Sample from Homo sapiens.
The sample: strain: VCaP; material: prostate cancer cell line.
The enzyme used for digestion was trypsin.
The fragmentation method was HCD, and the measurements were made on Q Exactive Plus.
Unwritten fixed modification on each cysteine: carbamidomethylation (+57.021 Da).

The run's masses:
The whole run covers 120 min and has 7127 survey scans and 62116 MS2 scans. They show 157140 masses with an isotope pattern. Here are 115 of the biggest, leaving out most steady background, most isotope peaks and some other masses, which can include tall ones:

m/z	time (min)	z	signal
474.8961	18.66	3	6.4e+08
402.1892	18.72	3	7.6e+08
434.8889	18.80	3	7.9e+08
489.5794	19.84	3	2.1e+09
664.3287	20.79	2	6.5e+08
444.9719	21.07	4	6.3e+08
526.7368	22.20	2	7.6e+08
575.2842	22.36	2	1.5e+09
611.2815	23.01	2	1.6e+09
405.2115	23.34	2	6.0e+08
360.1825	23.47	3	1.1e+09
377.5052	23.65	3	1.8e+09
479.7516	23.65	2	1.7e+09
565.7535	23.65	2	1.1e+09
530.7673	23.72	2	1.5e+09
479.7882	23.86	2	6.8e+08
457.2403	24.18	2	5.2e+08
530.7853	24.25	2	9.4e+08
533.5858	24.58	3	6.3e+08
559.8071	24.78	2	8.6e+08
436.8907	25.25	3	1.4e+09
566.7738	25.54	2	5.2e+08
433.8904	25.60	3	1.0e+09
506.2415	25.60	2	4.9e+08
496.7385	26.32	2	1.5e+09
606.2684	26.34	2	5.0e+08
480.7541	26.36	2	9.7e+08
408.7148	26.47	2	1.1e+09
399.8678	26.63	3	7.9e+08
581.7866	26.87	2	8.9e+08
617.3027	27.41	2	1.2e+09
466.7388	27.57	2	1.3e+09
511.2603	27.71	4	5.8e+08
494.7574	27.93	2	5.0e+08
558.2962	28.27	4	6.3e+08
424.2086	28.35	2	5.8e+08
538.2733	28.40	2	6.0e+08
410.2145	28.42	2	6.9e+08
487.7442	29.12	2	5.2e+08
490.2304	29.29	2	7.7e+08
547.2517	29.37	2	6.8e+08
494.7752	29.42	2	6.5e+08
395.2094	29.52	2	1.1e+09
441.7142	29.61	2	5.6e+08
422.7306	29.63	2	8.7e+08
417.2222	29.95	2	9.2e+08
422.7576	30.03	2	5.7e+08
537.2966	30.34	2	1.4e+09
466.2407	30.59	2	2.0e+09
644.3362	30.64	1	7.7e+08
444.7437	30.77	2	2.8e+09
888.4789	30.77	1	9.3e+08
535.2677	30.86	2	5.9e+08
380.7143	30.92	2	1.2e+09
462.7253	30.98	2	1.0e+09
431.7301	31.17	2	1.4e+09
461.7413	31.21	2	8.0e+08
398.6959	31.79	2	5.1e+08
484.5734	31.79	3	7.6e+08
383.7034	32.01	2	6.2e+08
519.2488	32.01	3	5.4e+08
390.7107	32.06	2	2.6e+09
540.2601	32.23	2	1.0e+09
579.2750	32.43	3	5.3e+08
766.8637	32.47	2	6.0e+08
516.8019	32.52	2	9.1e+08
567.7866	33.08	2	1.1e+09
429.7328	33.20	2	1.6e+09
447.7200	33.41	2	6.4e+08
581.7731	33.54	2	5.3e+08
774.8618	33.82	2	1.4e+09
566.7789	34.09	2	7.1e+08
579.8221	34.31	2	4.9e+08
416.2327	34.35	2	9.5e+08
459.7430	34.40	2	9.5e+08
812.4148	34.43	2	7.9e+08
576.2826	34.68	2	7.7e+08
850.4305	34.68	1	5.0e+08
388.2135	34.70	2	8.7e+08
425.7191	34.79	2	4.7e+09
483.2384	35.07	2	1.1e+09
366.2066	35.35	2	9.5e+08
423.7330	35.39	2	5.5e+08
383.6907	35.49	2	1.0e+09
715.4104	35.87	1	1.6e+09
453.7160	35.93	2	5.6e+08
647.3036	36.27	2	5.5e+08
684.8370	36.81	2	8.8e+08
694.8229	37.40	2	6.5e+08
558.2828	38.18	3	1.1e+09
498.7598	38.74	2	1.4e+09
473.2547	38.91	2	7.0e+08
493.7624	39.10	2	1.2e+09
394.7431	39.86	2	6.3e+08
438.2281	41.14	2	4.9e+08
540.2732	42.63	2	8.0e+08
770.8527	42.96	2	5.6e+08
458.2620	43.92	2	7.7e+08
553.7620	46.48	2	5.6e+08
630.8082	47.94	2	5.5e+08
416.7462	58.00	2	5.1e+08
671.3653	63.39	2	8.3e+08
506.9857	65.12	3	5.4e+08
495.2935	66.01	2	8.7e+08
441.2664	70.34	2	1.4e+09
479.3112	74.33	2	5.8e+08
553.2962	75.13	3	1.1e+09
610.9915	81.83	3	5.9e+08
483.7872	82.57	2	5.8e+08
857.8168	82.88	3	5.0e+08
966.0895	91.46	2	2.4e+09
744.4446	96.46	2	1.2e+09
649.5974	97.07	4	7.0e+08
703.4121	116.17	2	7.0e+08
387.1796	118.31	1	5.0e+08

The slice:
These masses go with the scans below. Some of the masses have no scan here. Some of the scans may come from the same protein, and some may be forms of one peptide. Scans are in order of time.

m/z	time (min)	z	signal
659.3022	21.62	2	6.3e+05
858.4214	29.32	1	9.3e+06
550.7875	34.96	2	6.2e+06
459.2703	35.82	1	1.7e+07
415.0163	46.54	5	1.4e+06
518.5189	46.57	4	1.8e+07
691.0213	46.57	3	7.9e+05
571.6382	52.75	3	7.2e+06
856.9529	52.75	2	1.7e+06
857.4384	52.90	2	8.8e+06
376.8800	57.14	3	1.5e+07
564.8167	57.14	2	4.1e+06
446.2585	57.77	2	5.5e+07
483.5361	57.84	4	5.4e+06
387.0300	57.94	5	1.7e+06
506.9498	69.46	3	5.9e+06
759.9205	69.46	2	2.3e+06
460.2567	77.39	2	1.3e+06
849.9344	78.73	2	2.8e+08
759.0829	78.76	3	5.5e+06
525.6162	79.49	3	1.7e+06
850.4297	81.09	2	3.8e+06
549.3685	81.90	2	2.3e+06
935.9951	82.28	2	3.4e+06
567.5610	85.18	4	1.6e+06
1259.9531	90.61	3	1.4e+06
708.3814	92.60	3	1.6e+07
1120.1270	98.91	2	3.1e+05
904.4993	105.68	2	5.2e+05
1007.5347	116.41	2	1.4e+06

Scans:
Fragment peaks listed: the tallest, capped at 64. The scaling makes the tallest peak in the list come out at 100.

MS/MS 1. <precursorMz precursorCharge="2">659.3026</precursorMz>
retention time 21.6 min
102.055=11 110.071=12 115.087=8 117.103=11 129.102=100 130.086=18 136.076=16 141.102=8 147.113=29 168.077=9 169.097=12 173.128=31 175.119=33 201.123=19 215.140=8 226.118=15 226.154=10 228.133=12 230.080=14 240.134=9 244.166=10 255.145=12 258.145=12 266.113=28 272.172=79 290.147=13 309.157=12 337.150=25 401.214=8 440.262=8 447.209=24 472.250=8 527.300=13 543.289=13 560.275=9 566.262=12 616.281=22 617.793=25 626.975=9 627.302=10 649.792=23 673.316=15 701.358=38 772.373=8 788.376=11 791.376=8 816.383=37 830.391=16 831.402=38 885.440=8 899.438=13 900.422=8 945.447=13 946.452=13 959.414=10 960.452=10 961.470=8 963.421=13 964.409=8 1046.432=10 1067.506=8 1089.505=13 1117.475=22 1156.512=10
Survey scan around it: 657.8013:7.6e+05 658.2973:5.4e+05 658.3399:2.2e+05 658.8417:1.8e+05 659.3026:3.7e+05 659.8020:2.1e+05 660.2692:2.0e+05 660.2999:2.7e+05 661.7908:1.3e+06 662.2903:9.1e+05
Top candidate: TVASSDDDSPPAR
Reliability: 90%
Identified fragments: 173.128 (a2) | 175.119 (y1) | 201.123 (b2) | 244.166 (a3) | 440.262 (y4) | 959.414 (y9) | 1046.432 (y10) | 1117.475 (y11)
Further peaks fit a co-eluting peptide: QGPAM[Oxidation]DGTAAEPR [z=2] - 272.172 (y2) | 401.214 (y3) | 472.250 (y4) | 543.289 (y5) | 701.358 (y7) | 816.383 (y8) | 963.421 (y9)

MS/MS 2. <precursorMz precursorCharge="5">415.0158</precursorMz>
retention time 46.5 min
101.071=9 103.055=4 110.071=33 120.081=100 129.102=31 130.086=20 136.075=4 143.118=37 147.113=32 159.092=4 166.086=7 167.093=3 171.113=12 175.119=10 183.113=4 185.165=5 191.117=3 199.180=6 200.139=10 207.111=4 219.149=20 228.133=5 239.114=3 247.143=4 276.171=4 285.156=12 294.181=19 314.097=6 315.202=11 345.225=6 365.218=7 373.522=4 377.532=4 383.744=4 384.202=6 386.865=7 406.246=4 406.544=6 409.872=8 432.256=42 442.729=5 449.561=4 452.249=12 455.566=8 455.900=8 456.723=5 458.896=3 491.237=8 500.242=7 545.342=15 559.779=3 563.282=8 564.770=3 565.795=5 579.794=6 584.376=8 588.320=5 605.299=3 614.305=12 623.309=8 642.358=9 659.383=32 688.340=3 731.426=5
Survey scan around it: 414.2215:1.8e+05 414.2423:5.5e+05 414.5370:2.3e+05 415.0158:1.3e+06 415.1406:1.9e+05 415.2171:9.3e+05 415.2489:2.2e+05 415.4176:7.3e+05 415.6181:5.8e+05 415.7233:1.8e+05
Top candidate: FVHTSVHGVGHSFVQSAFK
Reliability: 90%
Identified fragments: 101.071 (imm(Q)) | 110.071 (imm(H)) | 120.081 (imm(F)) | 129.102 (y1-H2O) | 130.086 (y1-NH3) | 147.113 (y1) | 183.113 (y3(2+)) | 200.139 (int VQ-CO) | 219.149 (a2) | 228.133 (int VQ) | 239.114 (int HT) | 247.143 (b2) | 276.171 (y2-H2O) | 294.181 (y2) | 365.218 (y3) | 384.202 (b3) | 386.865 (b11(3+)) | 452.249 (y4) | 579.794 (b11(2+)) | 614.305 (b12-H2O(2+)) | 623.309 (b12(2+))

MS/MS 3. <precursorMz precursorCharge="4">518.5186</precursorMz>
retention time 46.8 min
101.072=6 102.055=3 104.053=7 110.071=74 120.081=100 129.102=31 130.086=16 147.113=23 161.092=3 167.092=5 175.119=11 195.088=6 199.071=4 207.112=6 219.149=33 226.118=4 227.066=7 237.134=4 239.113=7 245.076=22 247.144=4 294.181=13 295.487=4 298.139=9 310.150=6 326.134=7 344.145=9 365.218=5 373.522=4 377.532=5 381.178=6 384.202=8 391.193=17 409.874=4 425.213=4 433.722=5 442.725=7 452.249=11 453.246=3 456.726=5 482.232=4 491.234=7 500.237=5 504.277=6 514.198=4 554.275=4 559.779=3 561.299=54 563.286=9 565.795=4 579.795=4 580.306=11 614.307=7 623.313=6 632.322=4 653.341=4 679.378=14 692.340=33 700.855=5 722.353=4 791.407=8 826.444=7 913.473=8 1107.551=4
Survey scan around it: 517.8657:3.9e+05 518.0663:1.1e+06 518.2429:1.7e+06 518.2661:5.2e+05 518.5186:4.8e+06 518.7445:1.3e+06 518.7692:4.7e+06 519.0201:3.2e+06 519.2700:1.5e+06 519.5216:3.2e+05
The same neutral mass as scan 2, at another charge and at about the same time. Recurring here: scan 2's b2, b3, b11(2+), b12(2+), y1, y2, y3 and y4.
Top candidate: FVHTSVHGVGHSFVQSAFK
Reliability: 99%
Identified fragments: 101.072 (imm(Q)) | 110.071 (imm(H)) | 120.081 (imm(F)) | 129.102 (y1-H2O) | 130.086 (y1-NH3) | 147.113 (y1) | 167.092 (int HG-CO) | 195.088 (int HG) | 219.149 (a2) | 237.134 (int VH) | 239.113 (int HT) | 247.144 (b2) | 294.181 (y2) | 365.218 (y3) | 384.202 (b3) | 425.213 (int VHTS) | 452.249 (y4) | 554.275 (y10(2+)) | 563.286 (y16(3+)) | 579.795 (b11(2+)) | 580.306 (y5) | 614.307 (b12-H2O(2+)) | 623.313 (b12(2+)) | 632.322 (y12(2+)) | 653.341 (b6-H2O) | 679.378 (y6) | 692.340 (y13-NH3(2+)) | 700.855 (y13(2+)) | 826.444 (y7) | 913.473 (y8) | 1107.551 (y10)

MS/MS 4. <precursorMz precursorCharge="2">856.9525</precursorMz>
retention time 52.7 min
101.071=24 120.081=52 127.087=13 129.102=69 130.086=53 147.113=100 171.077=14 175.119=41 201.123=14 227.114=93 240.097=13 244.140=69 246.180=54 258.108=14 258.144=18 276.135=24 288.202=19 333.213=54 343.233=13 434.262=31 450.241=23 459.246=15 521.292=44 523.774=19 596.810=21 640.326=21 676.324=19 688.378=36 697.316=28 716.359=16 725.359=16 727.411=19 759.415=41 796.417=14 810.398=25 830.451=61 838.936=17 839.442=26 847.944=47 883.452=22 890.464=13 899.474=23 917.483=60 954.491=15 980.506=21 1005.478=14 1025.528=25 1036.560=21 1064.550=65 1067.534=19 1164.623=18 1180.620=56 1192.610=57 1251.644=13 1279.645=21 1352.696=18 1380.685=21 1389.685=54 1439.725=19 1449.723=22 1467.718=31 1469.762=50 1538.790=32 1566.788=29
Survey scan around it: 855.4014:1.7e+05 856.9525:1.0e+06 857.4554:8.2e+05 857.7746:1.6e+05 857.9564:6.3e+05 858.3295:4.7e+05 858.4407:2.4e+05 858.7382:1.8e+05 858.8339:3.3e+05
Top candidate: SRPFTVAASFQSTSVK
Reliability: 99%
Identified fragments: 101.071 (imm(Q)) | 120.081 (imm(F)) | 129.102 (y1-H2O) | 130.086 (y1-NH3) | 147.113 (y1) | 201.123 (int TV) | 227.114 (b2-NH3) | 244.140 (b2) | 246.180 (y2) | 276.135 (int FQ) | 333.213 (y3) | 434.262 (y4) | 450.241 (b9-H2O(2+)) | 459.246 (b9(2+)) | 521.292 (y5) | 523.774 (b10-H2O(2+)) | 596.810 (b11(2+)) | 640.326 (b12(2+)) | 688.378 (b6) | 725.359 (b14-H2O(2+)) | 759.415 (b7) | 796.417 (y7) | 830.451 (b8) | 847.944 (parent-H2O(2+)) | 883.452 (y8) | 899.474 (b9-H2O) | 917.483 (b9) | 954.491 (y9) | 1025.528 (y10) | 1036.560 (a10) | 1064.550 (b10) | 1164.623 (a11) | 1192.610 (b11) | 1251.644 (a12) | 1279.645 (b12) | 1352.696 (a13) | 1380.685 (b13) | 1439.725 (a14) | 1449.723 (b14-H2O) | 1467.718 (b14) | 1469.762 (y14) | 1538.790 (a15) | 1566.788 (b15)

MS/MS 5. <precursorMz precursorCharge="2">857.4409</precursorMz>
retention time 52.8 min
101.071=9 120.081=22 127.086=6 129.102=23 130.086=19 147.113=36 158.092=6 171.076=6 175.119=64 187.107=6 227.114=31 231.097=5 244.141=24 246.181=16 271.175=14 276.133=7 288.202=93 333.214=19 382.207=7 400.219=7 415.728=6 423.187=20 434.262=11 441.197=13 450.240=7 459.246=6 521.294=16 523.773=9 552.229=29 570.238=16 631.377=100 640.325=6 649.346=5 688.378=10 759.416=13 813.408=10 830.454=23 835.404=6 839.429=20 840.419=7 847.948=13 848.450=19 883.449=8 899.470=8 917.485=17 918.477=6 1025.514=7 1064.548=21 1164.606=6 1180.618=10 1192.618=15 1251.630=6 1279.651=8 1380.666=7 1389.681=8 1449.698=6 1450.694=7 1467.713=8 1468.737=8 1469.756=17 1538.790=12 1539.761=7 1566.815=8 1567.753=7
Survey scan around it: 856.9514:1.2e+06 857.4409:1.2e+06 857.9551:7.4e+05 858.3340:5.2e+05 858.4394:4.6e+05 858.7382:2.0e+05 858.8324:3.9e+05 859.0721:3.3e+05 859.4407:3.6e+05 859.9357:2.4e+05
Top candidate: SRPFTVAASFQSTSVK picked at isotope +1
Reliability: 90%
Identified fragments: 101.071 (imm(Q)) | 120.081 (imm(F)) | 129.102 (y1-H2O) | 130.086 (y1-NH3) | 147.113 (y1) | 187.107 (int SV) | 227.114 (b2-NH3) | 244.141 (b2) | 246.181 (y2) | 276.133 (int FQ) | 333.214 (y3) | 415.728 (b8(2+)) | 434.262 (y4) | 450.240 (b9-H2O(2+)) | 459.246 (b9(2+)) | 521.294 (y5) | 523.773 (b10-H2O(2+)) | 640.325 (b12(2+)) | 649.346 (y6) | 688.378 (b6) | 759.416 (b7) | 830.454 (b8) | 847.948 (parent-H2O(2+)) | 848.450 (parent-NH3(2+)) | 883.449 (y8) | 899.470 (b9-H2O) | 917.485 (b9) | 1025.514 (y10) | 1064.548 (b10) | 1192.618 (b11) | 1279.651 (b12) | 1449.698 (b14-H2O) | 1450.694 (b14-NH3) | 1467.713 (b14) | 1469.756 (y14) | 1538.790 (a15) | 1566.815 (b15)

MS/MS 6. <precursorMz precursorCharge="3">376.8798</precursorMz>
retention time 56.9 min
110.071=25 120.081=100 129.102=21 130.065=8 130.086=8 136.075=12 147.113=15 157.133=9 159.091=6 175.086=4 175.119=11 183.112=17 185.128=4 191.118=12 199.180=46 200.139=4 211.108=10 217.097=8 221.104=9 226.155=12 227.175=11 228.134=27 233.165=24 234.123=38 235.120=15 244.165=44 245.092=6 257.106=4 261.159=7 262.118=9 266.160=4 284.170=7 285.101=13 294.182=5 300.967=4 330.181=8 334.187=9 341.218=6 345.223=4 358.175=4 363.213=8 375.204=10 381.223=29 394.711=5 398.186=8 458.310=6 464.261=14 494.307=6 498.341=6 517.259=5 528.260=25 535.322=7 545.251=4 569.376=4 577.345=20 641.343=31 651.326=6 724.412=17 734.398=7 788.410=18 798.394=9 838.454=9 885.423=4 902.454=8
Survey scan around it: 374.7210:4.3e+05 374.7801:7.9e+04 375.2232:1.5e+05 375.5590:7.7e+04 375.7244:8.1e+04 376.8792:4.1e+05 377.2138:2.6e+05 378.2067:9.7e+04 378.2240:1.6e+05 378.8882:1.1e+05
Top candidate: ILNFLM[Oxidation]HPK
Reliability: 99%
Identified fragments: 110.071 (imm(H)) | 120.081 (imm(F)) | 129.102 (y1-H2O) | 130.086 (y1-NH3) | 147.113 (y1) | 191.118 (y3(2+)) | 199.180 (a2) | 200.139 (int LN-CO) | 226.155 (y2-H2O) | 227.175 (b2) | 228.134 (int LN) | 233.165 (int FL-CO) | 234.123 (int NF-CO) | 235.120 (int HP) | 244.165 (y2) | 257.106 (int M[Oxidation]H-CO) | 261.159 (int FL) | 262.118 (int NF) | 285.101 (int M[Oxidation]H) | 341.218 (b3) | 363.213 (y3-H2O) | 375.204 (int LNF) | 381.223 (y3) | 394.711 (y6(2+)) | 398.186 (int LM[Oxidation]H) | 464.261 (y4-CH4SO) | 528.260 (y4) | 545.251 (int FLM[Oxidation]H) | 577.345 (y5-CH4SO) | 641.343 (y5) | 724.412 (y6-CH4SO) | 788.410 (y6) | 838.454 (y7-CH4SO) | 885.423 (y7-NH3) | 902.454 (y7)

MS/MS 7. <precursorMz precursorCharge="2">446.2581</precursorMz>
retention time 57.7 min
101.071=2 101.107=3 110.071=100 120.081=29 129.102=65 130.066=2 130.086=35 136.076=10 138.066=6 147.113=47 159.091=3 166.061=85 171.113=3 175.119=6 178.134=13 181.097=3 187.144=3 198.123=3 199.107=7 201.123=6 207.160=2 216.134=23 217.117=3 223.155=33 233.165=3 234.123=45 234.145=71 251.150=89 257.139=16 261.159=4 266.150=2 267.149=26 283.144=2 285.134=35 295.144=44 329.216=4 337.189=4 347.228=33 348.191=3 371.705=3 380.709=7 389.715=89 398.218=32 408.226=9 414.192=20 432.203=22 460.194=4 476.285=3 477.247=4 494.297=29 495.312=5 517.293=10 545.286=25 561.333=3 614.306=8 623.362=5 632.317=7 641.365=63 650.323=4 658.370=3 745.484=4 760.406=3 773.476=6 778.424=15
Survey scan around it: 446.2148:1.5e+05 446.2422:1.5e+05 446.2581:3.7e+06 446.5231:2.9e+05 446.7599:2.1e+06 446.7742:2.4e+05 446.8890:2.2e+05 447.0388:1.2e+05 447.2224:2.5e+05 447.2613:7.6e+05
Top candidate: IHFFLSK
Reliability: 99%
Identified fragments: 101.107 (imm(K)) | 110.071 (imm(H)) | 120.081 (imm(F)) | 129.102 (y1-H2O) | 130.086 (y1-NH3) | 147.113 (y1) | 201.123 (int LS) | 216.134 (y2-H2O) | 217.117 (y2-NH3) | 223.155 (a2) | 233.165 (int FL-CO) | 234.145 (y2) | 251.150 (b2) | 257.139 (int HF-CO) | 261.159 (int FL) | 267.149 (int FF-CO) | 285.134 (int HF) | 295.144 (int FF) | 329.216 (y3-H2O) | 347.228 (y3) | 348.191 (int FLS) | 380.709 (y6-H2O(2+)) | 389.715 (y6(2+)) | 398.218 (b3) | 408.226 (int FFL) | 432.203 (int HFF) | 476.285 (y4-H2O) | 494.297 (y4) | 517.293 (a4) | 545.286 (b4) | 641.365 (y5) | 658.370 (b5) | 760.406 (y6-H2O) | 778.424 (y6)

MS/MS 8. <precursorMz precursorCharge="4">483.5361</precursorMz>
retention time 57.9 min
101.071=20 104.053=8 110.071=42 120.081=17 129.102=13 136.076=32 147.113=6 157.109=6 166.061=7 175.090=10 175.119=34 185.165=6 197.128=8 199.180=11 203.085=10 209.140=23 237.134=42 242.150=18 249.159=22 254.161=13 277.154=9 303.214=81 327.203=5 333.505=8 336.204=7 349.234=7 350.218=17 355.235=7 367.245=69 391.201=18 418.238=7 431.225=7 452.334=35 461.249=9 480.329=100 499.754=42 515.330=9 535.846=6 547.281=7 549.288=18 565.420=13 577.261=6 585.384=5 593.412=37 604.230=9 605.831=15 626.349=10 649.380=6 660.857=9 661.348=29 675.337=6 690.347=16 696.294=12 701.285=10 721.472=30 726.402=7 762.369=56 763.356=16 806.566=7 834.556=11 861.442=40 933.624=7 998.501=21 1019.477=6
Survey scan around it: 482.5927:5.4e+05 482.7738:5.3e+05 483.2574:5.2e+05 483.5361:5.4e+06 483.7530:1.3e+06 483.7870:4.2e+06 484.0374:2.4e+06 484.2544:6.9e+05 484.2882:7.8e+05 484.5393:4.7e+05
Top candidate: RPLILQLVHVSQEDKR
Reliability: 99%
Identified fragments: 101.071 (imm(Q)) | 110.071 (imm(H)) | 157.109 (y1-H2O) | 175.119 (y1) | 237.134 (b2-NH3) | 242.150 (int LQ) | 254.161 (b2) | 303.214 (y2) | 333.505 (y8(3+)) | 336.204 (int VHV) | 349.234 (b3-H2O) | 350.218 (b3-NH3) | 355.235 (int ILQ) | 367.245 (b3) | 418.238 (y3) | 431.225 (y7(2+)) | 452.334 (a4) | 480.329 (b4) | 499.754 (y8(2+)) | 535.846 (b9(2+)) | 547.281 (y4) | 549.288 (y9(2+)) | 565.420 (a5) | 585.384 (b10(2+)) | 593.412 (b5) | 605.831 (y10(2+)) | 660.857 (y11-H2O(2+)) | 661.348 (y11-NH3(2+)) | 675.337 (y5) | 721.472 (b6) | 726.402 (y12(2+)) | 762.369 (y6) | 806.566 (a7) | 834.556 (b7) | 861.442 (y7) | 933.624 (b8) | 998.501 (y8)

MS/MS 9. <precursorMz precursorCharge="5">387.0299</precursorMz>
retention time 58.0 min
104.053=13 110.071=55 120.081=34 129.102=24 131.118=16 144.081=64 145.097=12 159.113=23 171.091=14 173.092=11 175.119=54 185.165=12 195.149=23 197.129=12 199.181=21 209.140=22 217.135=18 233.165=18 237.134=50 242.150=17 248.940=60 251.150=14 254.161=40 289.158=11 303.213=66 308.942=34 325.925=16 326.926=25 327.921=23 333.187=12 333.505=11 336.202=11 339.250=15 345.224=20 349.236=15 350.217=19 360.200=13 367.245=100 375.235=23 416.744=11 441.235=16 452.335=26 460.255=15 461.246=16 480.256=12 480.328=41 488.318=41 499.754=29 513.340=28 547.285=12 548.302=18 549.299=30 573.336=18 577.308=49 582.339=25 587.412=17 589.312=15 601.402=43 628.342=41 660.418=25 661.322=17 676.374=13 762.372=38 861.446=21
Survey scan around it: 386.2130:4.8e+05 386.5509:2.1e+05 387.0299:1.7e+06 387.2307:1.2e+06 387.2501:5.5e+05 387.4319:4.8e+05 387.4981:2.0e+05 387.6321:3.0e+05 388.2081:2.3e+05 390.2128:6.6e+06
Same neutral mass as scan 8, at another charge and at about the same time. Recurring here: that scan's b4, y1, y2, y4, y6, y7, y8(2+) and y8(3+).
Top candidate: RPLILQLVHVSQEDKR
Reliability: 99%
Identified fragments: 110.071 (imm(H)) | 175.119 (y1) | 237.134 (b2-NH3) | 254.161 (b2) | 303.213 (y2) | 333.505 (y8(3+)) | 336.202 (int VHV) | 339.250 (a3) | 349.236 (b3-H2O) | 350.217 (b3-NH3) | 367.245 (b3) | 452.335 (a4) | 480.328 (b4) | 499.754 (y8(2+)) | 547.285 (y4) | 762.372 (y6) | 861.446 (y7)

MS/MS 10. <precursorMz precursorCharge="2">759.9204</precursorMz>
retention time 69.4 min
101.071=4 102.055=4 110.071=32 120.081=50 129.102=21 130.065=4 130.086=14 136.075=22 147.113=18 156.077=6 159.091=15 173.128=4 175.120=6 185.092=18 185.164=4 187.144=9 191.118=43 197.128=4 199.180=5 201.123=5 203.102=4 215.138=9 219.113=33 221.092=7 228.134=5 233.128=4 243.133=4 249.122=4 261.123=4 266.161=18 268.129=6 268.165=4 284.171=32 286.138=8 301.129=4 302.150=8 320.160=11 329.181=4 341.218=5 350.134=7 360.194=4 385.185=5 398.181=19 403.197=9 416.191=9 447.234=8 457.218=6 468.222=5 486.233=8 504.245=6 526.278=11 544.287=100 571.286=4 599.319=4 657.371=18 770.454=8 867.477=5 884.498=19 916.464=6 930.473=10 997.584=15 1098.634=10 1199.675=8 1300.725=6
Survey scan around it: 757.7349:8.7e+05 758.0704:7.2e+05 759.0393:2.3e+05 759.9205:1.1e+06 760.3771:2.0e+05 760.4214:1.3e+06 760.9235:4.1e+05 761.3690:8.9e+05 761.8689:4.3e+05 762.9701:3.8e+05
Top candidate: AFTTTLNLLPYHK
Reliability: 99%
Identified fragments: 110.071 (imm(H)) | 120.081 (imm(F)) | 129.102 (y1-H2O) | 130.086 (y1-NH3) | 136.075 (imm(Y)) | 147.113 (y1) | 185.092 (int TT-H2O) | 187.144 (int TL-CO) | 191.118 (a2) | 197.128 (int TL-H2O) | 203.102 (int TT) | 215.138 (int TL) | 219.113 (b2) | 228.134 (int LN) | 233.128 (int PY-CO) | 249.122 (int FT) | 261.123 (int PY) | 266.161 (y2-H2O) | 284.171 (y2) | 301.129 (int YH) | 302.150 (b3-H2O) | 320.160 (b3) | 329.181 (int TLN) | 341.218 (int LNL) | 398.181 (int PYH) | 403.197 (b4-H2O) | 447.234 (y3) | 504.245 (b5-H2O) | 526.278 (y4-H2O) | 544.287 (y4) | 657.371 (y5) | 770.454 (y6) | 867.477 (y7-NH3) | 884.498 (y7) | 997.584 (y8) | 1098.634 (y9) | 1199.675 (y10) | 1300.725 (y11)

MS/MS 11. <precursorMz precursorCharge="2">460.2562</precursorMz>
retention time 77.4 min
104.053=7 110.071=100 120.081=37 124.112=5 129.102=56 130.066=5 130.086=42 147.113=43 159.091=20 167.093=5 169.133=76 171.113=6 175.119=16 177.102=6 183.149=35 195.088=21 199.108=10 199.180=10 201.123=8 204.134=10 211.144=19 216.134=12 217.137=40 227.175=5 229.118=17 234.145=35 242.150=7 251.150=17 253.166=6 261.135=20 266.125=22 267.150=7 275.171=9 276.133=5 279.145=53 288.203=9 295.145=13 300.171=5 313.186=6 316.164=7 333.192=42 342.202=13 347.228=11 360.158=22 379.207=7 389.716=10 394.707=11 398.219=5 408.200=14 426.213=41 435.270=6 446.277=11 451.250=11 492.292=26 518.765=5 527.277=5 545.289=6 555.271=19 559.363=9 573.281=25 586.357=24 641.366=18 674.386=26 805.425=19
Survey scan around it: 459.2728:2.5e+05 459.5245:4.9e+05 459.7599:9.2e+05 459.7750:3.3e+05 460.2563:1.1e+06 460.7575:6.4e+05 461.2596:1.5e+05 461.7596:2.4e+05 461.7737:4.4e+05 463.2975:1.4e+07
Relative to scan 7, the neutral mass is about 28.00 Da heavier. Shared peaks include scan 7's y1, y2, y3, y5 and y6(2+). Moved by the same mass: that scan's b2 to 279.145, b3 to 426.213, b4 to 573.281.
Top candidate: [Formyl]-IHFFLSK
Reliability: 85%
Identified fragments: 110.071 (imm(H)) | 120.081 (imm(F)) | 129.102 (y1-H2O) | 130.086 (y1-NH3) | 147.113 (y1) | 201.123 (int LS) | 216.134 (y2-H2O) | 234.145 (y2) | 251.150 (a2) | 261.135 (b2-H2O) | 267.150 (int FF-CO) | 279.145 (b2) | 295.145 (int FF) | 347.228 (y3) | 389.716 (y6(2+)) | 398.219 (a3) | 408.200 (b3-H2O) | 426.213 (b3) | 451.250 (parent-H2O(2+)) | 545.289 (a4) | 555.271 (b4-H2O) | 573.281 (b4) | 641.366 (y5)

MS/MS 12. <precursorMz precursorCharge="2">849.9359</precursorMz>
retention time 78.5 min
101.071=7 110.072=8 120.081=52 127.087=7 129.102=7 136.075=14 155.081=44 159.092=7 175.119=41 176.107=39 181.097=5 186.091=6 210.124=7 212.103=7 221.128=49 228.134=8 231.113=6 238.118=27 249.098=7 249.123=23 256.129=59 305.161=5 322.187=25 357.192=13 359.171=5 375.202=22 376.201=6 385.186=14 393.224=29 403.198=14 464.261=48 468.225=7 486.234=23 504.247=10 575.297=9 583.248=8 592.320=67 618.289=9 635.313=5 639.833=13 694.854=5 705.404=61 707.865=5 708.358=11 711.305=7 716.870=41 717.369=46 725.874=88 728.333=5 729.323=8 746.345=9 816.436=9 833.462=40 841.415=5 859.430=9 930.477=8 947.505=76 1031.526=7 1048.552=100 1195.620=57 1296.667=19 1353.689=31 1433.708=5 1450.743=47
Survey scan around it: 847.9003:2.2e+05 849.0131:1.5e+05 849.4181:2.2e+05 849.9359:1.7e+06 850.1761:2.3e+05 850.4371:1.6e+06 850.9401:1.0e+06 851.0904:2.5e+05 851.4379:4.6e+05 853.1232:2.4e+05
Top candidate: FTPGTFTNQIQAAFR
Reliability: 99%
Identified fragments: 101.071 (imm(Q)) | 120.081 (imm(F)) | 127.087 (int PG-CO) | 155.081 (int PG) | 175.119 (y1) | 221.128 (a2) | 231.113 (b2-H2O) | 238.118 (int TPG-H2O) | 249.123 (b2) | 256.129 (int TPG) | 305.161 (y2-NH3) | 322.187 (y2) | 375.202 (a4) | 376.201 (y3-NH3) | 385.186 (b4-H2O) | 393.224 (y3) | 403.198 (b4) | 464.261 (y4) | 486.234 (b5-H2O) | 504.247 (b5) | 575.297 (y5-NH3) | 592.320 (y5) | 618.289 (int PGTFTN) | 639.833 (y11-H2O(2+)) | 705.404 (y6) | 716.870 (y13-H2O(2+)) | 717.369 (y13-NH3(2+)) | 725.874 (y13(2+)) | 816.436 (y7-NH3) | 833.462 (y7) | 841.415 (parent-NH3(2+)) | 930.477 (y8-NH3) | 947.505 (y8) | 1031.526 (y9-NH3) | 1048.552 (y9) | 1195.620 (y10) | 1296.667 (y11) | 1353.689 (y12) | 1433.708 (y13-NH3) | 1450.743 (y13)

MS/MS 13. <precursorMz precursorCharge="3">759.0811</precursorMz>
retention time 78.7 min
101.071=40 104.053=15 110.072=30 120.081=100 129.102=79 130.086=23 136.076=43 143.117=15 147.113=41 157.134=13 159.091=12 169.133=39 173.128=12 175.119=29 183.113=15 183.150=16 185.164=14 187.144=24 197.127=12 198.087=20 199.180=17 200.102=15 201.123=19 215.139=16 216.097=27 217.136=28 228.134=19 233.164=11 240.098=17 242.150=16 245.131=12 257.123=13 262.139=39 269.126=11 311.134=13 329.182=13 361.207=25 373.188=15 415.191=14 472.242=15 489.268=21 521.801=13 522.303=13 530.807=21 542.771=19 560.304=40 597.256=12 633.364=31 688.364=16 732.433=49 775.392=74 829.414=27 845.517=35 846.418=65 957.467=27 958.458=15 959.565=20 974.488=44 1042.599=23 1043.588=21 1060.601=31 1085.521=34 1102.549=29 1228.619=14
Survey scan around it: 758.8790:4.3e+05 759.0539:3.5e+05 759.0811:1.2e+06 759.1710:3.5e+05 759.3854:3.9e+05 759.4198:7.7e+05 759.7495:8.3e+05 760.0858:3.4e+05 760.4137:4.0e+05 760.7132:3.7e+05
Top candidate: KYLEVVLNTLQQASQAQVDK
Reliability: 99%
Identified fragments: 101.071 (imm(Q)) | 129.102 (y1-H2O) | 130.086 (y1-NH3) | 136.076 (imm(Y)) | 147.113 (y1) | 187.144 (int TL-CO) | 197.127 (int TL-H2O) | 198.087 (int NT-H2O) | 200.102 (int QA) | 215.139 (int TL) | 216.097 (int NT) | 228.134 (int LN) | 242.150 (int LQ) | 257.123 (int QQ) | 262.139 (y2) | 329.182 (int LNT) | 361.207 (y3) | 415.191 (int QQAS) | 472.242 (y4-NH3) | 489.268 (y4) | 521.801 (b9-H2O(2+)) | 522.303 (b9-H2O(2+) M+1) | 530.807 (b9(2+)) | 542.771 (y10-H2O(2+)) | 560.304 (y5) | 633.364 (b5) | 688.364 (y6) | 732.433 (b6) | 775.392 (y7) | 829.414 (y8-NH3) | 845.517 (b7) | 846.418 (y8) | 957.467 (y9-NH3) | 959.565 (b8) | 974.488 (y9) | 1042.599 (b9-H2O) | 1043.588 (b9-NH3) | 1060.601 (b9) | 1085.521 (y10-NH3) | 1102.549 (y10)

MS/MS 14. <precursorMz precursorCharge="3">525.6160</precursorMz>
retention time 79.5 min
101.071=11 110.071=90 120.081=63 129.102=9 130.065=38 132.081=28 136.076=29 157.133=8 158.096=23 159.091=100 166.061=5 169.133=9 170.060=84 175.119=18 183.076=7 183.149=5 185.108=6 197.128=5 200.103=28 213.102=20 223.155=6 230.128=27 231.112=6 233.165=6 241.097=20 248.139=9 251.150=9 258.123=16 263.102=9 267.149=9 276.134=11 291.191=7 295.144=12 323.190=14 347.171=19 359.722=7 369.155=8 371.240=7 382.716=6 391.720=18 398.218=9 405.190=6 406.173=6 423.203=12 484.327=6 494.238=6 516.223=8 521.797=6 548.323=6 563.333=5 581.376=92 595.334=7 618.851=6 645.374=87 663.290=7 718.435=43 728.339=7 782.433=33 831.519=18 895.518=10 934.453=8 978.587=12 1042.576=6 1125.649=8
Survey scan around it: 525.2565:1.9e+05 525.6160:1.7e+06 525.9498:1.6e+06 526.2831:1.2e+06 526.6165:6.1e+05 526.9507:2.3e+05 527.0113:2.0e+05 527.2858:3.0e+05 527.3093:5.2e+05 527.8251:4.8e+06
Top candidate: WAQFFIHPLM[Oxidation]IR
Reliability: 99%
Identified fragments: 101.071 (imm(Q)) | 110.071 (imm(H)) | 120.081 (imm(F)) | 159.091 (imm(W)) | 175.119 (y1) | 200.103 (int AQ) | 223.155 (int IH-CO) | 230.128 (a2) | 248.139 (int QF-CO) | 251.150 (int IH) | 258.123 (b2) | 267.149 (int FF-CO) | 276.134 (int QF) | 291.191 (y5-CH4SO(2+)) | 295.144 (int FF) | 323.190 (y5(2+)) | 347.171 (int AQF) | 359.722 (y6-CH4SO(2+)) | 369.155 (b3-NH3) | 371.240 (y3-CH4SO) | 391.720 (y6(2+)) | 398.218 (int FIH) | 423.203 (int QFF) | 484.327 (y4-CH4SO) | 494.238 (int AQFF) | 516.223 (b4-NH3) | 521.797 (y8(2+)) | 548.323 (y4) | 563.333 (y9-CH4SO(2+)) | 581.376 (y5-CH4SO) | 595.334 (y9(2+)) | 645.374 (y5) | 663.290 (b5-NH3) | 718.435 (y6-CH4SO) | 782.433 (y6) | 831.519 (y7-CH4SO) | 895.518 (y7) | 978.587 (y8-CH4SO) | 1042.576 (y8) | 1125.649 (y9-CH4SO)

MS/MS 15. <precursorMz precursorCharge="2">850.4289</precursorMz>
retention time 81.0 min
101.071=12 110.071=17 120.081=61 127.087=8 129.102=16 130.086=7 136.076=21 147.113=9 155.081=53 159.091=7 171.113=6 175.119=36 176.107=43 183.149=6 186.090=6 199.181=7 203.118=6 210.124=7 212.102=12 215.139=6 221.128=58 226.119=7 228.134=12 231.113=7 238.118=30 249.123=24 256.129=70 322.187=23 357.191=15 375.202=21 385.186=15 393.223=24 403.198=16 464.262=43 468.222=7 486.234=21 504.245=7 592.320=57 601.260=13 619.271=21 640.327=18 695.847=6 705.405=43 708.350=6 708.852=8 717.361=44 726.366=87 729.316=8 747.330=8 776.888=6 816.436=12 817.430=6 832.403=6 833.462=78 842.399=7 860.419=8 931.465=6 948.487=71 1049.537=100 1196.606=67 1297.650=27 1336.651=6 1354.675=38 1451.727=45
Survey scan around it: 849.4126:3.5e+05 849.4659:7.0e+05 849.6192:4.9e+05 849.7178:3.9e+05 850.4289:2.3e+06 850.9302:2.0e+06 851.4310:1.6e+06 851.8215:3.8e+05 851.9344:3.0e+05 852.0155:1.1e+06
Against scan 12, the neutral mass is about 0.99 Da heavier. Recurring here: that scan's b5, y1, y2, y3, y4, y5, y6 and y7. Moved by the same mass: that scan's y8 to 948.487, y9 to 1049.537, y10 to 1196.606, y11 to 1297.650, y12 to 1354.675.
Top candidate: FTPGTFTN[Deamidated]QIQAAFR
Reliability: 99%
Identified fragments: 101.071 (imm(Q)) | 120.081 (imm(F)) | 127.087 (int PG-CO) | 155.081 (int PG) | 175.119 (y1) | 221.128 (a2) | 231.113 (b2-H2O) | 238.118 (int TPG-H2O) | 249.123 (b2) | 256.129 (int TPG) | 322.187 (y2) | 375.202 (a4) | 385.186 (b4-H2O) | 393.223 (y3) | 403.198 (b4) | 464.262 (y4) | 486.234 (b5-H2O) | 504.245 (b5) | 592.320 (y5) | 619.271 (int PGTFTN[Deamidated]) | 640.327 (y11-H2O(2+)) | 705.405 (y6) | 717.361 (y13-H2O(2+)) | 726.366 (y13(2+)) | 776.888 (y14(2+)) | 816.436 (y7-NH3) | 833.462 (y7) | 931.465 (y8-NH3) | 948.487 (y8) | 1049.537 (y9) | 1196.606 (y10) | 1297.650 (y11) | 1354.675 (y12) | 1451.727 (y13)

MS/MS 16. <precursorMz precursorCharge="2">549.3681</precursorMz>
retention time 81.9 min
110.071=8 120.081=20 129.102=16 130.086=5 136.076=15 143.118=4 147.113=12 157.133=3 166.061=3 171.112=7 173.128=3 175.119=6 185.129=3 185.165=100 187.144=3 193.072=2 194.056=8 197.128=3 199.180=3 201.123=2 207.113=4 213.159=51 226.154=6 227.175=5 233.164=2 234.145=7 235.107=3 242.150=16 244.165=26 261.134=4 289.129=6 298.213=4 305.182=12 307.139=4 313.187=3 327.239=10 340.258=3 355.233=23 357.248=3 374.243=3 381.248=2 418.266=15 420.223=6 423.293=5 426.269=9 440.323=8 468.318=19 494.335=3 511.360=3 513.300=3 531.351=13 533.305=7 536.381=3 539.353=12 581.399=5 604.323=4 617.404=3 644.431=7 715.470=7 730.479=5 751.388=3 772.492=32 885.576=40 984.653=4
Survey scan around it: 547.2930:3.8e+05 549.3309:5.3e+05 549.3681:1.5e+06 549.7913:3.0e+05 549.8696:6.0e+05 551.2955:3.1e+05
Top candidate: IVLGAILLASK
Reliability: 99%
Identified fragments: 129.102 (y1-H2O) | 130.086 (y1-NH3) | 143.118 (int LG-CO) | 147.113 (y1) | 157.133 (int AI-CO) | 171.112 (int LG) | 185.129 (int AI) | 185.165 (a2) | 199.180 (int IL-CO) | 213.159 (b2) | 227.175 (int IL) | 234.145 (y2) | 242.150 (int LGA) | 298.213 (int AIL) | 305.182 (y3) | 340.258 (int ILL) | 355.233 (int LGAI) | 418.266 (y4) | 531.351 (y5) | 644.431 (y6) | 715.470 (y7) | 772.492 (y8) | 885.576 (y9) | 984.653 (y10)

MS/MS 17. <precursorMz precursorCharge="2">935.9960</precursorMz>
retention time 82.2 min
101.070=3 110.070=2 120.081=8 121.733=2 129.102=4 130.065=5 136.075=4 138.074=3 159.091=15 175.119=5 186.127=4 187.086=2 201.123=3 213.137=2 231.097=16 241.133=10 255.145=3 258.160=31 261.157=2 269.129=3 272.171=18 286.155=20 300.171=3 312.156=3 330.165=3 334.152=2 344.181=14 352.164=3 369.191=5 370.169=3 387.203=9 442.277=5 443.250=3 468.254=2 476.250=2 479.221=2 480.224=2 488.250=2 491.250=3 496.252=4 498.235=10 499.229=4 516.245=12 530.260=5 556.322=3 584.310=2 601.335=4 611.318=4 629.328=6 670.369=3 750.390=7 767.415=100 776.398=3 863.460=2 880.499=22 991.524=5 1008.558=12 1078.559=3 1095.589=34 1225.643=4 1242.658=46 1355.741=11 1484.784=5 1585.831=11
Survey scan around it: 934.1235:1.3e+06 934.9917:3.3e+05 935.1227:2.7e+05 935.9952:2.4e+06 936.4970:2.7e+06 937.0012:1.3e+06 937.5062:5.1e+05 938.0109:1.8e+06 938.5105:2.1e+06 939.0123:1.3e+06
Top candidate: WVTEIFSQIPNNGLPR
Reliability: 99%
Identified fragments: 101.070 (imm(Q)) | 120.081 (imm(F)) | 159.091 (imm(W)) | 175.119 (y1) | 201.123 (int VT) | 231.097 (int TE) | 255.145 (y2-NH3) | 258.160 (a2) | 261.157 (int IF) | 272.171 (y2) | 286.155 (b2) | 312.156 (int VTE-H2O) | 330.165 (int VTE) | 344.181 (int TEI) | 369.191 (b3-H2O) | 387.203 (b3) | 442.277 (y4) | 443.250 (int VTEI) | 476.250 (int IFSQ) | 488.250 (a4) | 491.250 (int TEIF) | 496.252 (int PNNGL) | 498.235 (b4-H2O) | 516.245 (b4) | 556.322 (y5) | 601.335 (a5) | 611.318 (b5-H2O) | 629.328 (b5) | 670.369 (y6) | 750.390 (y7-NH3) | 767.415 (y7) | 776.398 (b6) | 880.499 (y8) | 991.524 (y9-NH3) | 1008.558 (y9) | 1078.559 (y10-NH3) | 1095.589 (y10) | 1242.658 (y11) | 1355.741 (y12) | 1484.784 (y13) | 1585.831 (y14)

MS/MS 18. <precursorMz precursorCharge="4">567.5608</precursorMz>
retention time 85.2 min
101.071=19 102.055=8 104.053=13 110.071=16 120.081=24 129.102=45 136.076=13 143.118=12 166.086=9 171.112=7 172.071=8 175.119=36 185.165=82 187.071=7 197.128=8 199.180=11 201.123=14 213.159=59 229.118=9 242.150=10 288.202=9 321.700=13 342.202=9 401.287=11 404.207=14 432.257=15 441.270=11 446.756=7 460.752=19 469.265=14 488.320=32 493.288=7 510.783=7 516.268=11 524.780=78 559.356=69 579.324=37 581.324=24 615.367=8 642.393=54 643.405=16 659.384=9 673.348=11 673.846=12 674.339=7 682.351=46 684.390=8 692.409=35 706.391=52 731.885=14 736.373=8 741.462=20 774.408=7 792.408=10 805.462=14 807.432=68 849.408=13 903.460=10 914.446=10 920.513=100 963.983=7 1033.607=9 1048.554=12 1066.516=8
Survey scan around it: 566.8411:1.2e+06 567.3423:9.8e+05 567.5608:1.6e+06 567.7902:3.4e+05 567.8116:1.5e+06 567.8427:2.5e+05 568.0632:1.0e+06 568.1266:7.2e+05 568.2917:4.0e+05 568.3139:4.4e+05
Top candidate: KVQHQDALQISDVVM[Oxidation]ASLLR
Reliability: 99%
Identified fragments: 101.071 (imm(Q)) | 104.053 (imm(M)) | 110.071 (imm(H)) | 175.119 (y1) | 288.202 (y2) | 401.287 (y3) | 404.207 (b7(2+)) | 460.752 (b8(2+)) | 488.320 (y4) | 493.288 (b4) | 516.268 (b9-NH3(2+)) | 524.780 (b9(2+)) | 559.356 (y5) | 581.324 (b10(2+)) | 642.393 (y6-CH4SO) | 673.348 (b12-H2O(2+)) | 673.846 (b12-H2O(2+) M+1) | 682.351 (b12(2+)) | 706.391 (y6) | 731.885 (b13(2+)) | 736.373 (b6) | 741.462 (y7-CH4SO) | 805.462 (y7) | 903.460 (b8-NH3) | 1048.554 (b9)
Further peaks fit a co-eluting peptide: VLLDIFTGVR [z=2] - 213.159 (b2) | 432.257 (y4) | 441.270 (b4) | 579.324 (y5) | 692.409 (y6) | 807.432 (y7) | 920.513 (y8) | 1033.607 (y9)

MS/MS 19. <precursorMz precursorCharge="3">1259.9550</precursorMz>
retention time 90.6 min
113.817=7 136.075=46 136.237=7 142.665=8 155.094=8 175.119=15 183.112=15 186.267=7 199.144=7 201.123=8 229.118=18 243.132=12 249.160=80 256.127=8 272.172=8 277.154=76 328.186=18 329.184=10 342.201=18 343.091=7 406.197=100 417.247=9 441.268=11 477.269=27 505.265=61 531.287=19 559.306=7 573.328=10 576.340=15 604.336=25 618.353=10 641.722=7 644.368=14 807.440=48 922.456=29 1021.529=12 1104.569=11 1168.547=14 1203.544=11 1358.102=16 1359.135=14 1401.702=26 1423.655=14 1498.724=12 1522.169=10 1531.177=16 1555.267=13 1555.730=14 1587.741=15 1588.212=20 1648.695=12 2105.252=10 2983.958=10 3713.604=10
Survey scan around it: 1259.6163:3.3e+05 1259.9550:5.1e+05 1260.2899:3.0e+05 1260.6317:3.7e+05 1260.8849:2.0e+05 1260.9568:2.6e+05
Top candidate: YLEVVLNTLQQASQAQ[Deamidated]VDKSDYDM[Oxidation]VDYLNELR
Reliability: 40%
Could also be: YLEVVLNTLQQASQ[Deamidated]AQVDKSDYDM[Oxidation]VDYLNELR (35%)
Identified fragments (first sequence): 136.075 (imm(Y)) | 175.119 (y1) | 199.144 (int VV) | 201.123 (int EV-CO) | 229.118 (int EV) | 243.132 (int LE) | 249.160 (a2) | 277.154 (b2) | 328.186 (int EVV) | 329.184 (int LNT) | 342.201 (int LEV) | 406.197 (b3) | 417.247 (y3) | 441.268 (int LEVV) | 477.269 (a4) | 505.265 (b4) | 531.287 (y4) | 576.340 (a5) | 604.336 (b5) | 644.368 (y5) | 807.440 (y6) | 922.456 (y7) | 1021.529 (y8) | 1104.569 (y9-CH4SO) | 1168.547 (y9) | 1203.544 (y20(2+)) | 1358.102 (y23-H2O(2+)) | 1423.655 (y24(2+)) | 1531.177 (y26(2+)) | 1587.741 (y27(2+)) | 1648.695 (y13)

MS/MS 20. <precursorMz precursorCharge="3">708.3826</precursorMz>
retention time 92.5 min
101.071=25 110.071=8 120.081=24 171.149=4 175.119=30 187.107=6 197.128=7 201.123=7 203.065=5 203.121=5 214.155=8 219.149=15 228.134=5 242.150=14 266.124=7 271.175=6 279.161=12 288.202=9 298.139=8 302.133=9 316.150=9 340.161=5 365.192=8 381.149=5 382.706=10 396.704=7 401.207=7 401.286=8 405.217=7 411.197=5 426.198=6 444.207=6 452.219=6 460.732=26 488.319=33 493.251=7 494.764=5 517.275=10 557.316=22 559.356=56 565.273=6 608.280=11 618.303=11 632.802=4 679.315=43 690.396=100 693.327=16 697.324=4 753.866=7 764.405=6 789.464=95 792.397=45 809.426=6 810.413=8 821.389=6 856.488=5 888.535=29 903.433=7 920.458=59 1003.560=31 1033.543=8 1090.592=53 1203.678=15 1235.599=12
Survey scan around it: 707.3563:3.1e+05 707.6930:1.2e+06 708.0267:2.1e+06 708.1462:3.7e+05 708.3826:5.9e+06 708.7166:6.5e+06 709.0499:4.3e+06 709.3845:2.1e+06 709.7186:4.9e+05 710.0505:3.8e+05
Against scan 18, this peptide measures about 144.09 Da lighter. The peaks in common include scan 18's y1, y2, y3, y4 and y5.
Top candidate: VQHQDALQISDVVMASLLR
Reliability: 99%
Identified fragments: 101.071 (imm(Q)) | 110.071 (imm(H)) | 175.119 (y1) | 201.123 (int IS) | 203.065 (int SD) | 214.155 (int LQ-CO) | 228.134 (b2) | 242.150 (int LQ) | 266.124 (int QH) | 271.175 (y2-NH3) | 288.202 (y2) | 298.139 (int ISD-H2O) | 302.133 (int SDV) | 316.150 (int ISD) | 340.161 (b6(2+)) | 365.192 (b3) | 381.149 (int HQD) | 396.704 (b7(2+)) | 401.286 (y3) | 444.207 (int QISD) | 452.219 (b8-NH3(2+)) | 460.732 (b8(2+)) | 488.319 (y4) | 493.251 (b4) | 517.275 (b9(2+)) | 559.356 (y5) | 608.280 (b5) | 618.303 (b11(2+)) | 679.315 (b6) | 690.396 (y6) | 764.405 (a7) | 789.464 (y7) | 792.397 (b7) | 888.535 (y8) | 903.433 (b8-NH3) | 920.458 (b8) | 1003.560 (y9) | 1033.543 (b9) | 1090.592 (y10) | 1203.678 (y11) | 1235.599 (b11)

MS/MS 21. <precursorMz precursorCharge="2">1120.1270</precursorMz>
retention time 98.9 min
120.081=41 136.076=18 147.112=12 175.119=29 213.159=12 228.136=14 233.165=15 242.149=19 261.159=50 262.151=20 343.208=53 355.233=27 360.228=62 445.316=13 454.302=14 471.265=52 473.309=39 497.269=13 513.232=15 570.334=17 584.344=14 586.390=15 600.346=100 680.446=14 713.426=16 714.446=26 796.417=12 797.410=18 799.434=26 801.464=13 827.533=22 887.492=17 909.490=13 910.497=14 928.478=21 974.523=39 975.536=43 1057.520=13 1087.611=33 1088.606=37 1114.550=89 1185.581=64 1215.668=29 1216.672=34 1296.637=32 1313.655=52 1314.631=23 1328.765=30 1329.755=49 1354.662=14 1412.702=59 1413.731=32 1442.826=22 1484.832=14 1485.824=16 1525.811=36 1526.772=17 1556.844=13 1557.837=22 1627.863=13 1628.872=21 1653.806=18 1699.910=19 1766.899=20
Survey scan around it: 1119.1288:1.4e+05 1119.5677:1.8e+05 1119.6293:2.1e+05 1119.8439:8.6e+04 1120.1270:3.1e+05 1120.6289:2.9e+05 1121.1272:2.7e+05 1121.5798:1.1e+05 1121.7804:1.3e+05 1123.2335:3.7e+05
Top candidate: FLVILQLVQAGEETQVGAPAR
Reliability: 99%
Identified fragments: 120.081 (imm(F)) | 175.119 (y1) | 213.159 (int LV) | 233.165 (a2) | 242.149 (int LQ) | 261.159 (b2) | 343.208 (y3) | 355.233 (int ILQ) | 360.228 (b3) | 445.316 (a4) | 454.302 (int VILQ) | 471.265 (y5) | 473.309 (b4) | 570.334 (y6) | 586.390 (b5) | 714.446 (b6) | 799.434 (y8) | 827.533 (b7) | 928.478 (y9) | 1057.520 (y10) | 1114.550 (y11) | 1185.581 (y12) | 1313.655 (y13) | 1412.702 (y14) | 1525.811 (y15)

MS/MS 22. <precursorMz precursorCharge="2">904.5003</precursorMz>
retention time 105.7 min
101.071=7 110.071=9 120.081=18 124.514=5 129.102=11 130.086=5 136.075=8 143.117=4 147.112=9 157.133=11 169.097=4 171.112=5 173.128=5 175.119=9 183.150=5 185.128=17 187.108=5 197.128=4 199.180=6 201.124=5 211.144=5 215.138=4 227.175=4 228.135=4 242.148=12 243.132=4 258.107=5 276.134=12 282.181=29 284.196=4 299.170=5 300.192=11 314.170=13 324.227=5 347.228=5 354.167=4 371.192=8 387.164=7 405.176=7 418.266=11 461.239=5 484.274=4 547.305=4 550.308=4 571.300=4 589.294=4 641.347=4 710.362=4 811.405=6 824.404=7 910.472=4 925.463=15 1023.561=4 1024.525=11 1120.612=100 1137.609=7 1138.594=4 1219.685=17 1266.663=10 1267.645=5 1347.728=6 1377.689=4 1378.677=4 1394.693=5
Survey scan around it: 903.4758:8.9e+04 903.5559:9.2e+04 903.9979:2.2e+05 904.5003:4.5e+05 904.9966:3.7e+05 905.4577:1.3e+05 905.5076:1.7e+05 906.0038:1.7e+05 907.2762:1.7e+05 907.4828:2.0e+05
Top candidate: ALEFQVPLVFNEVFR
Reliability: 90%
Identified fragments: 101.071 (imm(Q)) | 120.081 (imm(F)) | 157.133 (a2) | 175.119 (y1) | 185.128 (b2) | 314.170 (b3) | 387.164 (int EFQ-H2O) | 405.176 (int EFQ) | 461.239 (b4) | 589.294 (b5) | 811.405 (y6) | 910.472 (y7) | 1023.561 (y8) | 1120.612 (y9) | 1219.685 (y10) | 1347.728 (y11)
Further peaks fit a co-eluting peptide: VSIIQELVTNYEASLK [z=2] - 147.112 (y1) | 187.108 (b2) | 300.192 (b3) | 347.228 (y3) | 418.266 (y4) | 547.305 (y5) | 925.463 (y8) | 1024.525 (y9) | 1137.609 (y10) | 1266.663 (y11)

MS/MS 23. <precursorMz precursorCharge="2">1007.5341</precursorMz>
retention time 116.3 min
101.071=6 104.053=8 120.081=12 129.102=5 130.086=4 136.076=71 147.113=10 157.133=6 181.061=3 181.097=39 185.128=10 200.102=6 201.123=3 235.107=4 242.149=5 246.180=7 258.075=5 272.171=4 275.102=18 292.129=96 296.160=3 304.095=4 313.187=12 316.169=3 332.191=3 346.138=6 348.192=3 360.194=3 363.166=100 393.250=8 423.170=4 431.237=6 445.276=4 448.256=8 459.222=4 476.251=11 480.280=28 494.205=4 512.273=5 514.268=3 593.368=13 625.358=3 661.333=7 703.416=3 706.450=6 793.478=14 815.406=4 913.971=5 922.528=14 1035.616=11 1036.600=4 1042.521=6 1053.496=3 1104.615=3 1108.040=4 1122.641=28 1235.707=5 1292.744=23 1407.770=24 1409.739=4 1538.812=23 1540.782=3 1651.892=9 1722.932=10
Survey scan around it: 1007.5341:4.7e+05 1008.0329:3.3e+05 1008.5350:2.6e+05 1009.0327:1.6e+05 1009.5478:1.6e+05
Top candidate: YQALMDGLSLESLLSFVK
Reliability: 99%
Identified fragments: 101.071 (imm(Q)) | 104.053 (imm(M)) | 120.081 (imm(F)) | 129.102 (y1-H2O) | 130.086 (y1-NH3) | 136.076 (imm(Y)) | 147.113 (y1) | 157.133 (int AL-CO) | 185.128 (int AL) | 200.102 (int QA) | 201.123 (int LS) | 235.107 (int SF) | 246.180 (y2) | 275.102 (b2-NH3) | 292.129 (b2) | 304.095 (int MDG) | 313.187 (int QAL) | 316.169 (int ALM) | 346.138 (b3-NH3) | 348.192 (int LSF) | 363.166 (b3) | 393.250 (y3) | 448.256 (a4) | 459.222 (b4-NH3) | 476.251 (b4) | 480.280 (y4) | 593.368 (y5) | 706.450 (y6) | 793.478 (y7) | 922.528 (y8) | 1035.616 (y9) | 1122.641 (y10) | 1292.744 (y12) | 1407.770 (y13) | 1538.812 (y14) | 1651.892 (y15) | 1722.932 (y16)

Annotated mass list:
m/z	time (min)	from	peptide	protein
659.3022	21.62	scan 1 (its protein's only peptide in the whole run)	TVASSDDDSPPAR	BCL9 (rests on one peptide)
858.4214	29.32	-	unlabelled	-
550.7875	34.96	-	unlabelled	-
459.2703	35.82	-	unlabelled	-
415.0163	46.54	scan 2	FVHTSVHGVGHSFVQSAFK	PGM2
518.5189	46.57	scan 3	FVHTSVHGVGHSFVQSAFK	PGM2
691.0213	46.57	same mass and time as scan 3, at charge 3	FVHTSVHGVGHSFVQSAFK	PGM2
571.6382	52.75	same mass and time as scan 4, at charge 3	SRPFTVAASFQSTSVK	LIMA1
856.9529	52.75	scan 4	SRPFTVAASFQSTSVK	LIMA1
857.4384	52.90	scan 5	SRPFTVAASFQSTSVK picked at isotope +1	LIMA1
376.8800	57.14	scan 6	ILNFLM[Oxidation]HPK	DEK
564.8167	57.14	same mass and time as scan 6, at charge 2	ILNFLM[Oxidation]HPK	DEK
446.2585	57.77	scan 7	IHFFLSK	DEK
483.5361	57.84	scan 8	RPLILQLVHVSQEDKR	DNM1L
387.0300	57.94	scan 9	RPLILQLVHVSQEDKR	DNM1L
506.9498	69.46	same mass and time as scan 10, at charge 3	AFTTTLNLLPYHK	NRDC
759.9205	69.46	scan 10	AFTTTLNLLPYHK	NRDC
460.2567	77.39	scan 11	[Formyl]-IHFFLSK	DEK
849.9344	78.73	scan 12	FTPGTFTNQIQAAFR	RPSA
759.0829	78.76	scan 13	KYLEVVLNTLQQASQAQVDK	KPNB1
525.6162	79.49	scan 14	WAQFFIHPLM[Oxidation]IR	NRDC
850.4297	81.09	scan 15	FTPGTFTN[Deamidated]QIQAAFR	RPSA
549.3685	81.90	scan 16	IVLGAILLASK	CCNY (or a close relative)
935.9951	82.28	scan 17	WVTEIFSQIPNNGLPR	NRDC
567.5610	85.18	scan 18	KVQHQDALQISDVVM[Oxidation]ASLLR	KPNB1
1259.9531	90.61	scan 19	YLEVVLNTLQQASQAQ[Deamidated]VDKSDYDM[Oxidation]VDYLNELR (only a guess)	KPNB1, if the peptide is right
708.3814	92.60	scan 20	VQHQDALQISDVVMASLLR	KPNB1
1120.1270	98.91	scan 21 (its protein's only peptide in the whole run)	FLVILQLVQAGEETQVGAPAR	ERVK-5 (rests on one peptide)
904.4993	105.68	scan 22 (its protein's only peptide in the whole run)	ALEFQVPLVFNEVFR	WWC3 (rests on one peptide)
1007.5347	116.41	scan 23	YQALMDGLSLESLLSFVK	NRDC

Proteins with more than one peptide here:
- Scans 6, 7 and 11: 2 peptides of Protein DEK (DEK, P35659). These scans cover residues 94-100 and 179-187 of its 375 residues.
- Scans 10, 14, 17 and 23: 4 peptides of Nardilysin (NRDC, O43847). These scans cover residues 290-301, 395-410, 832-849 and 1136-1148 of its 1151 residues.
- Scans 13, 18 and 20: 3 peptides of Importin subunit beta-1 (KPNB1, Q14974). These scans cover residues 594-613 and 730-749 of its 876 residues. Scan 19 may belong here too.